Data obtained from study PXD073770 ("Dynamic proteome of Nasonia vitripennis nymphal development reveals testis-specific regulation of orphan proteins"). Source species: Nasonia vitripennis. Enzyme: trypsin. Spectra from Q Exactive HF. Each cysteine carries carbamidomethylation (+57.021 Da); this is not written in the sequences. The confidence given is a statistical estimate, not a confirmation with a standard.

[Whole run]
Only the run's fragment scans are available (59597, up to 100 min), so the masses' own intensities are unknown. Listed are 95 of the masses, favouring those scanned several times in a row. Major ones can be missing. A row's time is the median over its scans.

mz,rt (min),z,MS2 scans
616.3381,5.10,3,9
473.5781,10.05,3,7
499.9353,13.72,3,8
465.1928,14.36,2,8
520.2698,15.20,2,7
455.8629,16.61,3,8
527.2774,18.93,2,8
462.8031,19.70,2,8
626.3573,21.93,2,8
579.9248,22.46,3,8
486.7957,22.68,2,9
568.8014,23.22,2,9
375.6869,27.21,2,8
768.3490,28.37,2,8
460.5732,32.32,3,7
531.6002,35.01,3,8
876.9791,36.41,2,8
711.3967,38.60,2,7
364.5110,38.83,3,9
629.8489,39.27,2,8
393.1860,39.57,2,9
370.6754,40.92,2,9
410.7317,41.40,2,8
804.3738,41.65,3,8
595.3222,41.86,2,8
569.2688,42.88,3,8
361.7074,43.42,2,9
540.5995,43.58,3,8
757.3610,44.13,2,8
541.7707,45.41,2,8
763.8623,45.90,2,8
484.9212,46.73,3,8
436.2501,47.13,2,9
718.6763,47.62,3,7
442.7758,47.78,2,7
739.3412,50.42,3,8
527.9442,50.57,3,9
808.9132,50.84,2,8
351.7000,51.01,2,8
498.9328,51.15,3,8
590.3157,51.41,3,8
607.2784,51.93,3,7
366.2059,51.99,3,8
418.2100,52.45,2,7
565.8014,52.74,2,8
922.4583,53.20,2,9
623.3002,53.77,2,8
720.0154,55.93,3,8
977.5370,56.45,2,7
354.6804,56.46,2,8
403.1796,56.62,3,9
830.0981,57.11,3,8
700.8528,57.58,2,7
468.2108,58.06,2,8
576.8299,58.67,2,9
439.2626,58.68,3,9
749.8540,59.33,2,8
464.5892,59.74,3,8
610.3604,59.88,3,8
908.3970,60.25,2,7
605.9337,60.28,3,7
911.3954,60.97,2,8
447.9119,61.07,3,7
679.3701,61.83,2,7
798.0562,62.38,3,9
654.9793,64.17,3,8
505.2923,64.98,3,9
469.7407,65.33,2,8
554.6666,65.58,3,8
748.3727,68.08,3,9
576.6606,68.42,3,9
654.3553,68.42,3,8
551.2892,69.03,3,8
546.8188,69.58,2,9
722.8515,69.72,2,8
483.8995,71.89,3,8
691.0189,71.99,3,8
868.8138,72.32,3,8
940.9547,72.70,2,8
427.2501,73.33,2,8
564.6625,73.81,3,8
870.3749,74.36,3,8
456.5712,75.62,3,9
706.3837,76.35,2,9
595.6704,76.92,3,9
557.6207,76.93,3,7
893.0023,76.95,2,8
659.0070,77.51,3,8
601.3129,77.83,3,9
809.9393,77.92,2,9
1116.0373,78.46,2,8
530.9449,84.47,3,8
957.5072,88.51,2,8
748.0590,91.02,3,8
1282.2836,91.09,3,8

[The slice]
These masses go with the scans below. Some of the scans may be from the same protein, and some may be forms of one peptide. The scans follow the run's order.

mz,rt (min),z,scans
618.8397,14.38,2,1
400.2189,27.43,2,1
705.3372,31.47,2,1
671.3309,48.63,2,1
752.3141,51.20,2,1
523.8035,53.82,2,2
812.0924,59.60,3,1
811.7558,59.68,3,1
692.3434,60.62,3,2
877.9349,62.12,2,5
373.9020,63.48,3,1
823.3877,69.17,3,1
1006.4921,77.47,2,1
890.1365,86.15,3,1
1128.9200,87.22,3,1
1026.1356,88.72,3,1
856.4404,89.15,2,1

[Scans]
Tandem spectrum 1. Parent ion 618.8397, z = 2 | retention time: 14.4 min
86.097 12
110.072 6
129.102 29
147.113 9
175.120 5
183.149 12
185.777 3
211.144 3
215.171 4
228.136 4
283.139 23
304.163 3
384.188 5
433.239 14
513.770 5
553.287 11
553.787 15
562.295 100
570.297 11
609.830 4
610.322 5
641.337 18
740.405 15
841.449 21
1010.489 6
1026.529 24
Proposed sequence: IPGQTVAHANTK, secure, 99%
From: Dihydropyrimidine dehydrogenase [NADP(+)] (100121034, A0A7M7G545)
Interpreted peaks:
147.113	y1
433.239	y4
570.297	y5
641.337	y6
740.405	y7
841.449	y8
1026.529	y10
513.770	y10 2+
562.295	y11 2+
211.144	b2
129.102	y1-H2O
553.287	y11-H2O 2+
553.787	y11-NH3 2+
183.149	a2
609.830	precursor-H2O 2+
610.322	precursor-NH3 2+
283.139	int. PGQ
384.188	int. PGQT
86.097	immonium L/I
110.072	immonium H

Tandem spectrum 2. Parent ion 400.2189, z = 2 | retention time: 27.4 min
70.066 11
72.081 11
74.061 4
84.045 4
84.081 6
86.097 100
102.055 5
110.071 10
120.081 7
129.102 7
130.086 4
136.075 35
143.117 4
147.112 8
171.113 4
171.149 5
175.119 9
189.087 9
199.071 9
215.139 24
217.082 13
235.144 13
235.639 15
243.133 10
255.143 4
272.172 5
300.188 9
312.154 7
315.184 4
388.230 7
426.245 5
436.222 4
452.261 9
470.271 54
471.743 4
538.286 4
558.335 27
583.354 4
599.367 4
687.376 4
Proposed sequence: DTIPTPR, uncertain, 60%
Interpreted peaks:
175.119	y1
272.172	y2
470.271	y4
235.639	y4 2+
583.354	y5
217.082	b2
255.143	y2-NH3
452.261	y4-H2O
199.071	b2-H2O
312.154	b3-H2O
189.087	a2
215.139	int. TI
70.066	immonium P
74.061	immonium T
86.097	immonium L/I

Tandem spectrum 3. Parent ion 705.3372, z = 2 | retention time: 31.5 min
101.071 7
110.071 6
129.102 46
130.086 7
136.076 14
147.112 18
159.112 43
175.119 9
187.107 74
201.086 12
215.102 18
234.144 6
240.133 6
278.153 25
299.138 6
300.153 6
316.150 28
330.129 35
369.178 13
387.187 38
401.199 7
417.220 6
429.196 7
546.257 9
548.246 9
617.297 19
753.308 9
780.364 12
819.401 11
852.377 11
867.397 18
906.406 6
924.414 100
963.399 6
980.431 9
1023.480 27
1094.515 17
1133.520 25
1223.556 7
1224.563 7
Proposed sequence: SVEAVGSYAENQR, secure, 99%
From: Cleavage stimulation factor subunit 3 (A0A7M7QQU1)
Interpreted peaks:
175.119	y1
417.220	y3
546.257	y4
617.297	y5
780.364	y6
867.397	y7
924.414	y8
1023.480	y9
1094.515	y10
1223.556	y11
187.107	b2
316.150	b3
387.187	b4
906.406	y8-H2O
369.178	b4-H2O
159.112	a2
201.086	int. EA
300.153	int. VEA
101.071	immonium Q
136.076	immonium Y
1224.563	y11 isotope
Apparently also in the isolation window: DVDVQVENM[Oxidation]ESK [z=2] - y1 147.112, b2 215.102, y2 234.144, b3 330.129, b4 429.196, y6 753.308, y7 852.377, y8 980.431

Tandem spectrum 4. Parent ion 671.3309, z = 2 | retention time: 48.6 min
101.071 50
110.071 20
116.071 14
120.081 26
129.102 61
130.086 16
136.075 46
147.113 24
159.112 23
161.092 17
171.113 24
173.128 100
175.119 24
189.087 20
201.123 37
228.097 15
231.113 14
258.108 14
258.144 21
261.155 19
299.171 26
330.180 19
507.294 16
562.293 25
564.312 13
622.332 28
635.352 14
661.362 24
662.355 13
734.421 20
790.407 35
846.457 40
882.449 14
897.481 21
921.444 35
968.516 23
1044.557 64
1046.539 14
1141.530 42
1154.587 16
Proposed sequence: SIGYMEVSSVNR, probable, 90%
From: Cleavage stimulation factor subunit 3 (A0A7M7QQU1)
Interpreted peaks:
175.119	y1
562.293	y5
661.362	y6
790.407	y7
921.444	y8
1141.530	y10
201.123	b2
258.144	b3
173.128	a2
136.075	immonium Y

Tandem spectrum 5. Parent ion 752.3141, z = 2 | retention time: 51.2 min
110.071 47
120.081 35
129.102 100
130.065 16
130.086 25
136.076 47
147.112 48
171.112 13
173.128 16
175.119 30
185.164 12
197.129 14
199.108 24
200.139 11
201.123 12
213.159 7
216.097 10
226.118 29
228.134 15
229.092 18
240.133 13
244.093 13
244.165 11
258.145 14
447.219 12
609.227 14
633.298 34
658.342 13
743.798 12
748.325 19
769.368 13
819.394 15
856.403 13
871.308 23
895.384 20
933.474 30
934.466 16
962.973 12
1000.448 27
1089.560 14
Proposed sequence: [Acetyl]-AENDHFDWGNEK, probable, 90%
From: Cleavage stimulation factor subunit 3 (A0A7M7QQU1)
Interpreted peaks:
147.112	y1
447.219	y4
633.298	y5
748.325	y6
609.227	b5
129.102	y1-H2O
130.086	y1-NH3
258.145	y2-H2O
743.798	precursor-NH3 2+
110.071	immonium H
120.081	immonium F

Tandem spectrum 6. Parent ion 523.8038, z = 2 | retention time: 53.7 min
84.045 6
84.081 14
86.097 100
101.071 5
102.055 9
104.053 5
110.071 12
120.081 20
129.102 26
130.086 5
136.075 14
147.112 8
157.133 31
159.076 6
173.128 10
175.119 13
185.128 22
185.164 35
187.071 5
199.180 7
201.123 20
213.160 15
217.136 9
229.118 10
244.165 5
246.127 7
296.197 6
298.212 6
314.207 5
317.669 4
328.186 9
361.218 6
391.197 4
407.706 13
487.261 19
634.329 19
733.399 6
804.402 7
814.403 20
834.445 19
Proposed sequence: LVTVFPSAGR, secure, 99%
From: Cleavage stimulation factor subunit 3 (A0A7M7QQU1)
Interpreted peaks:
175.119	y1
487.261	y5
634.329	y6
317.669	y6 2+
733.399	y7
834.445	y8
213.160	b2
314.207	b3
296.197	b3-H2O
185.164	a2
159.076	int. SA
173.128	int. VT-CO
201.123	int. VT
86.097	immonium L/I
120.081	immonium F

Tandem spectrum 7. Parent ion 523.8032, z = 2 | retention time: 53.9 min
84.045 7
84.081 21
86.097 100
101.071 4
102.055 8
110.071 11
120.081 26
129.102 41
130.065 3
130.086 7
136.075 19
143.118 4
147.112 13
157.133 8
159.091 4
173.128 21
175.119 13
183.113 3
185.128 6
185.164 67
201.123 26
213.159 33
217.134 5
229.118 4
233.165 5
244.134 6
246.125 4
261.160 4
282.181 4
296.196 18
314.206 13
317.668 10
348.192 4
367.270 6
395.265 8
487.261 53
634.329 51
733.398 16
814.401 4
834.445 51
Same precursor as scan 6 and at about the same time. Shared peaks include that scan's b2, b3, y1, y5, y6, y6 2+, y7 and y8.
Proposed sequence: LVTVFPSAGR, secure, 99%
From: Cleavage stimulation factor subunit 3 (A0A7M7QQU1)
Interpreted peaks:
175.119	y1
487.261	y5
244.134	y5 2+
634.329	y6
317.668	y6 2+
733.398	y7
834.445	y8
213.159	b2
314.206	b3
296.196	b3-H2O
395.265	b4-H2O
185.164	a2
173.128	int. VT-CO
183.113	int. VT-H2O
201.123	int. VT
348.192	int. TVF
86.097	immonium L/I
120.081	immonium F

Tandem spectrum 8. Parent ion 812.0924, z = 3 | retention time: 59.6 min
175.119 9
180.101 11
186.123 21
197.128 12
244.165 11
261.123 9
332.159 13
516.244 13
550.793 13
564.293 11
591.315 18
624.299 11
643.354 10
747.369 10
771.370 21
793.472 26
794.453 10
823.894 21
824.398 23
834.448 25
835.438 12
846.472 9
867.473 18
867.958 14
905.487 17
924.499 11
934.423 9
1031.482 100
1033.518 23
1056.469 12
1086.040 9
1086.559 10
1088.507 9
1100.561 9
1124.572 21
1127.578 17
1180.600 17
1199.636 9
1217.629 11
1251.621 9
Proposed sequence: GKPVSLQHALGQSVPYFGEYQK picked at isotope +1, uncertain, 60%
From: Dihydropyrimidine dehydrogenase [NADP(+)] (100121034, A0A7M7G545), if the peptide is right
Interpreted peaks:
624.299	y5
771.370	y6
934.423	y7
1031.482	y8
516.244	y8 2+
1124.572	y20 2+
186.123	b2
905.487	b17 2+
643.354	b13-H2O 2+

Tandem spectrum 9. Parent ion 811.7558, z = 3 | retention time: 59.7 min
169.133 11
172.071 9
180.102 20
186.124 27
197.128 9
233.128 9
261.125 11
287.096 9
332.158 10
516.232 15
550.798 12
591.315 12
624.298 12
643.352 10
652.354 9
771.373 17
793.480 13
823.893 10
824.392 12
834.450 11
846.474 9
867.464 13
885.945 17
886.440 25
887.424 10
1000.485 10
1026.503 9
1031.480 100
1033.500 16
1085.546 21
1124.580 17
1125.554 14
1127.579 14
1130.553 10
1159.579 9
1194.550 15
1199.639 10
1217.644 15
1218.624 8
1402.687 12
Proposed sequence: GKPVSLQHALGQSVPYFGEYQK, probable, 90%
From: Dihydropyrimidine dehydrogenase [NADP(+)] (100121034, A0A7M7G545)
Interpreted peaks:
624.298	y5
771.373	y6
1031.480	y8
1130.553	y9
1402.687	y12
1026.503	y18 2+
1124.580	y20 2+
186.124	b2
652.354	b13 2+
1199.639	b12-NH3
643.352	b13-H2O 2+

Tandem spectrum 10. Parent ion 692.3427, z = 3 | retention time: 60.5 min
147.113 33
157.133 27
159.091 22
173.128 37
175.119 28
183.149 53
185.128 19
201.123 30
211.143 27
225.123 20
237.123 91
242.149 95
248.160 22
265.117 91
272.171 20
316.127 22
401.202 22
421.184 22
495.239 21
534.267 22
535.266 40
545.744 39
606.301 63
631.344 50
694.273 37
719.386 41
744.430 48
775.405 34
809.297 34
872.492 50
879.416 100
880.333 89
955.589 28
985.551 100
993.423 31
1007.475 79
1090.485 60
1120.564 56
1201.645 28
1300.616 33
Proposed sequence: IQLPDHAPLPIADNGCDTK, secure, 99%
From: Cleavage stimulation factor subunit 3 (A0A7M7QQU1)
Interpreted peaks:
147.113	y1
248.160	y2
694.273	y6
809.297	y7
880.333	y8
993.423	y9
1090.485	y10
545.744	y10 2+
1300.616	y12
242.149	b2
775.405	b7
985.551	b9
225.123	b2-NH3
421.184	int. PDHA
Apparently also in the isolation window: TYIQCIASICR [z=2] - y1 175.119, b2 265.117, y4 535.266, y5 606.301, y6 719.386, y7 879.416, y8 1007.475, y9 1120.564

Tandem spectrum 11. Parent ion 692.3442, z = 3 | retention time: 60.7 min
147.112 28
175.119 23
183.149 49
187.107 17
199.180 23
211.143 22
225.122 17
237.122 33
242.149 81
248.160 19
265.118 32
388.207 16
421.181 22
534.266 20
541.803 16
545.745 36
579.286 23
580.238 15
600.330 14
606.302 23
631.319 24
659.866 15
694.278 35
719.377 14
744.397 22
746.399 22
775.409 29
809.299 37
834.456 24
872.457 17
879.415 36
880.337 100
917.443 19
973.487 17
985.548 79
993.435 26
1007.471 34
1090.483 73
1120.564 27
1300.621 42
Same precursor as scan 10 and at about the same time. Shared peaks include that scan's y2, y6, y7, y8, y9, y10, y10 2+ and y12.
Proposed sequence: IQLPDHAPLPIADNGCDTK, secure, 99%
From: Cleavage stimulation factor subunit 3 (A0A7M7QQU1)
Interpreted peaks:
147.112	y1
248.160	y2
580.238	y5
694.278	y6
809.299	y7
880.337	y8
993.435	y9
1090.483	y10
545.745	y10 2+
1300.621	y12
917.443	y17 2+
242.149	b2
775.409	b7
388.207	b7 2+
872.457	b8
985.548	b9
541.803	b10 2+
225.122	b2-NH3
183.149	int. LP-CO
211.143	int. LP
421.181	int. PDHA
631.319	int. PDHAPL
Apparently also in the isolation window: TYIQCIASICR [z=2] - y1 175.119, b2 265.118, y5 606.302, y7 879.415, y8 1007.471, y9 1120.564

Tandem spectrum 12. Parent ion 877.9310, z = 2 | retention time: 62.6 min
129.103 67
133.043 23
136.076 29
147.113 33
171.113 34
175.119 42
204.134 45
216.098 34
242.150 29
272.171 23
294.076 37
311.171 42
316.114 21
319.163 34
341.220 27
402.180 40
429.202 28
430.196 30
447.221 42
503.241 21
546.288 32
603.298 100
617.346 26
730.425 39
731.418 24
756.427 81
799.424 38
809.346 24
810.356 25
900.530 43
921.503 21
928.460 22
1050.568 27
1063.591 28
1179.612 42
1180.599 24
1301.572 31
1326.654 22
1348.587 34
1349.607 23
Proposed sequence: IGEEFEETM[Oxidation]ASGVVLK, probable, 90%
From: Lipocalin/cytosolic fatty-acid binding domain-containing protein (103316662, A0A7M7QQ99)
Interpreted peaks:
147.113	y1
921.503	y9
1050.568	y10
1179.612	y11
1326.654	y12
171.113	b2
429.202	b4
129.103	y1-H2O
Apparently also in the isolation window: LGLGIDEEEPVPEETK [z=2] - b4 341.220, y5 603.298, y7 799.424, y8 928.460, y11 1301.572

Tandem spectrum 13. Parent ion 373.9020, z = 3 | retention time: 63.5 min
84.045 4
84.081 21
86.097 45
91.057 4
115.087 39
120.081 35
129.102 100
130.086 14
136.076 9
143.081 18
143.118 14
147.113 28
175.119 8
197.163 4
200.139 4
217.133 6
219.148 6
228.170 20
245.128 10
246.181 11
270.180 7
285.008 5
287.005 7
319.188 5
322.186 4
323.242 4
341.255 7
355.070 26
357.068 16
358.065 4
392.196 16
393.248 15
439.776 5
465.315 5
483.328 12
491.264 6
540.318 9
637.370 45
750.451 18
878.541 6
Proposed sequence: AAVKIPFFVK, secure, 99%
From: Dihydropyrimidine dehydrogenase [NADP(+)] (100121034, A0A7M7G545)
Interpreted peaks:
147.113	y1
246.181	y2
393.248	y3
540.318	y4
637.370	y5
319.188	y5 2+
750.451	y6
878.541	y7
439.776	y7 2+
143.081	b2
483.328	b5
129.102	y1-H2O
130.086	y1-NH3
228.170	y2-H2O
465.315	b5-H2O
115.087	a2
217.133	int. PF-CO
245.128	int. PF
341.255	int. VKI
392.196	int. PFF
491.264	int. PFFV
84.081	immonium K-NH3
86.097	immonium L/I
120.081	immonium F

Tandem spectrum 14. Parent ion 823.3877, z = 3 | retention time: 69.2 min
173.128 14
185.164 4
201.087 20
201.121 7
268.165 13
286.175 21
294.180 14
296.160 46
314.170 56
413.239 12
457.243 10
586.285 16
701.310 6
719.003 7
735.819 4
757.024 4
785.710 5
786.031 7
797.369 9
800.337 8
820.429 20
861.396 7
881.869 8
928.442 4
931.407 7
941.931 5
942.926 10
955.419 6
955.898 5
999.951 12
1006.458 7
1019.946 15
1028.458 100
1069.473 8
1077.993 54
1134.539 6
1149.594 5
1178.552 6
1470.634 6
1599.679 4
Proposed sequence: [Acetyl]-ASLVGNYQHERNENLDEYFK, secure, 99%
From: Lipocalin/cytosolic fatty-acid binding domain-containing protein (103316662, A0A7M7QQ99)
Interpreted peaks:
294.180	y2
457.243	y3
586.285	y4
701.310	y5
928.442	y7
797.369	y12 2+
861.396	y13 2+
942.926	y14 2+
999.951	y15 2+
1028.458	y16 2+
1077.993	y17 2+
719.003	y17 3+
1134.539	y18 2+
201.087	b2
314.170	b3
413.239	b4
941.931	b16 2+
1006.458	b17 2+
1019.946	y16-NH3 2+
1069.473	y17-NH3 2+
296.160	b3-H2O
286.175	a3
173.128	int. SL-CO
201.121	int. SL

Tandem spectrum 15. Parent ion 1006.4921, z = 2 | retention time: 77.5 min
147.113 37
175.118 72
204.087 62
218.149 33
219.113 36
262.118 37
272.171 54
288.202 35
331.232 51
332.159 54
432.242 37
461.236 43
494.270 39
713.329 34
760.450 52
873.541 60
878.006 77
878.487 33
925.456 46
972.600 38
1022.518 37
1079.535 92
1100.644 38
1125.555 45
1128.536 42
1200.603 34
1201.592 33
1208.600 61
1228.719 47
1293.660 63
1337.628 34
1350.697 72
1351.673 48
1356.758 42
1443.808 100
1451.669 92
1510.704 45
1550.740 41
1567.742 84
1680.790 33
Proposed sequence: IAM[Oxidation]IGCGPASLSCATFLAR, probable, 90%
From: Dihydropyrimidine dehydrogenase [NADP(+)] (100121034, A0A7M7G545)
Interpreted peaks:
175.118	y1
925.456	y8
1125.555	y10
1293.660	y12
1350.697	y13
1510.704	y14
1567.742	y15
1680.790	y16
332.159	b3
1550.740	y15-NH3

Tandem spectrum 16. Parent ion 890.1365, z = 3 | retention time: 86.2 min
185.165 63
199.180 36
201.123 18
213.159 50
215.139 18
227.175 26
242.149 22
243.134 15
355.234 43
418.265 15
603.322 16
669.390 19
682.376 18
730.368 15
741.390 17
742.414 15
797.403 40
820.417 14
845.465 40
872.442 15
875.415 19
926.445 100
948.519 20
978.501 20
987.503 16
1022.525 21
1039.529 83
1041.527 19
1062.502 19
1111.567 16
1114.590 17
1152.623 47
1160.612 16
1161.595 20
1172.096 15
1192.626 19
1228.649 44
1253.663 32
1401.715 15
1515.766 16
Proposed sequence: ILQVGSAIQNQDFTLIEDYTTGLK picked at isotope +1, probable, 85%
From: Dihydropyrimidine dehydrogenase [NADP(+)] (100121034, A0A7M7G545)
Interpreted peaks:
418.265	y4
682.376	y6
797.403	y7
926.445	y8
1039.529	y9
1253.663	y11
227.175	b2
355.234	b3
669.390	b7
1515.766	b14
201.123	y4-NH3 2+
199.180	a2
215.139	int. TL
242.149	int. LQ
243.134	int. IE

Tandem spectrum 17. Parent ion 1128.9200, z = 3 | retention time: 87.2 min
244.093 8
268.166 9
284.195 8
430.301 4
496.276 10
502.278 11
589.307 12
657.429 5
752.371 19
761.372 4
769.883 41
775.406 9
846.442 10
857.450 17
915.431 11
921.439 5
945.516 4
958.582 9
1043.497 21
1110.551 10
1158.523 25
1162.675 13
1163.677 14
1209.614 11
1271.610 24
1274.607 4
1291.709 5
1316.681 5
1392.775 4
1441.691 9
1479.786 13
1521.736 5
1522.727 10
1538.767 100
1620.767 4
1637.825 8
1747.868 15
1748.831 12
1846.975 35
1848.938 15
Proposed sequence: unassigned

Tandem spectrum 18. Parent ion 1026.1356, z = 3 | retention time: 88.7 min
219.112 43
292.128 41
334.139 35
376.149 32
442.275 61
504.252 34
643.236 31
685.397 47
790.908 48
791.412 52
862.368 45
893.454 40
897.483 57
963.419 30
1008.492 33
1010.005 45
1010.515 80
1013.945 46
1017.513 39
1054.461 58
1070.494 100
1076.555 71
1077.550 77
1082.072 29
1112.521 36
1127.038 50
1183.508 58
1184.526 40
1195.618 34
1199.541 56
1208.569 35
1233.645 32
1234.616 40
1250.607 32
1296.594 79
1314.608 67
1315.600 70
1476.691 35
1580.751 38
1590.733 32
Proposed sequence: FADNPDYILCYIDYLSHLNEDNNTR picked at isotope +1, probable, 95%
From: Cleavage stimulation factor subunit 3 (A0A7M7QQU1)
Interpreted peaks:
504.252	y4
862.368	y7
1112.521	y9
1199.541	y10
1590.733	y13
1013.945	y16 2+
1070.494	y17 2+
1127.038	y18 2+
1208.569	y19 2+
1314.608	y21 2+
219.112	b2
334.139	b3
643.236	b6-NH3
376.149	int. PDY

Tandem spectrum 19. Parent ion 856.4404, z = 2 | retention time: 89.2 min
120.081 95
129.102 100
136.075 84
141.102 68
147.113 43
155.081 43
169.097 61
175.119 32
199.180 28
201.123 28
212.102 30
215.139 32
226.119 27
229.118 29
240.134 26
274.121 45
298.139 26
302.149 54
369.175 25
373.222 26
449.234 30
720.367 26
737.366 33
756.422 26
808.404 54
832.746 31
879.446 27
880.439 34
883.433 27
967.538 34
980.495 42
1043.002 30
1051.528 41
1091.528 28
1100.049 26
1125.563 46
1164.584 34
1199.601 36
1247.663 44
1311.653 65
Proposed sequence: GPFVSVELLM[Oxidation]DVFSR, probable, 90%
From: Cleavage stimulation factor subunit 3 (A0A7M7QQU1)
Interpreted peaks:
175.119	y1
883.433	y7
1125.563	y9
1311.653	y11
155.081	b2
302.149	b3
1247.663	y11-CH4SO
120.081	immonium F

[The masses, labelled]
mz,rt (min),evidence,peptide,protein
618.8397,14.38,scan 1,IPGQTVAHANTK,Dihydropyrimidine dehydrogenase [NADP(+)] (A0A7M7G545)
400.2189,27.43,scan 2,DTIPTPR (uncertain),-
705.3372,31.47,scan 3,SVEAVGSYAENQR,Cleavage stimulation factor subunit 3 (A0A7M7QQU1)
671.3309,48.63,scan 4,SIGYMEVSSVNR,Cleavage stimulation factor subunit 3 (A0A7M7QQU1)
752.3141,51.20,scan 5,[Acetyl]-AENDHFDWGNEK,Cleavage stimulation factor subunit 3 (A0A7M7QQU1)
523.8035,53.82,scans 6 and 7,LVTVFPSAGR,Cleavage stimulation factor subunit 3 (A0A7M7QQU1)
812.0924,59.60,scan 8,GKPVSLQHALGQSVPYFGEYQK picked at isotope +1 (uncertain),"Dihydropyrimidine dehydrogenase [NADP(+)] (A0A7M7G545), if the peptide is right"
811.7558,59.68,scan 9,GKPVSLQHALGQSVPYFGEYQK,Dihydropyrimidine dehydrogenase [NADP(+)] (A0A7M7G545)
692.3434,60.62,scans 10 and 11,IQLPDHAPLPIADNGCDTK,Cleavage stimulation factor subunit 3 (A0A7M7QQU1)
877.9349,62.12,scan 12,IGEEFEETM[Oxidation]ASGVVLK,Lipocalin/cytosolic fatty-acid binding domain-containing protein (A0A7M7QQ99)
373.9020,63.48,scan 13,AAVKIPFFVK,Dihydropyrimidine dehydrogenase [NADP(+)] (A0A7M7G545)
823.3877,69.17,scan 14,[Acetyl]-ASLVGNYQHERNENLDEYFK,Lipocalin/cytosolic fatty-acid binding domain-containing protein (A0A7M7QQ99)
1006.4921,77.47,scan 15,IAM[Oxidation]IGCGPASLSCATFLAR,Dihydropyrimidine dehydrogenase [NADP(+)] (A0A7M7G545)
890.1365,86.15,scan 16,ILQVGSAIQNQDFTLIEDYTTGLK picked at isotope +1,Dihydropyrimidine dehydrogenase [NADP(+)] (A0A7M7G545)
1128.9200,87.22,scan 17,no label,-
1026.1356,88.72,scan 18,FADNPDYILCYIDYLSHLNEDNNTR picked at isotope +1,Cleavage stimulation factor subunit 3 (A0A7M7QQU1)
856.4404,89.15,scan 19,GPFVSVELLM[Oxidation]DVFSR,Cleavage stimulation factor subunit 3 (A0A7M7QQU1)

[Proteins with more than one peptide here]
- Scans 1, 9, 13, 15 and 16: 5 peptides of Dihydropyrimidine dehydrogenase [NADP(+)] (100121034, A0A7M7G545). These scans cover residues 177-207, 700-709, 812-835 and 862-883 of its 1025 residues. Scan 8 may belong here too.
- Scans 3, 4, 5, 6, 7, 10, 11, 18 and 19: 7 peptides of Cleavage stimulation factor subunit 3 (A0A7M7QQU1). These scans cover residues 2-13, 53-62, 148-160, 436-460, 541-552 and 621-654 of its 712 residues.
- Scans 12 and 14: 2 peptides of Lipocalin/cytosolic fatty-acid binding domain-containing protein (103316662, A0A7M7QQ99). These scans cover residues 2-21 and 68-83 of its 138 residues.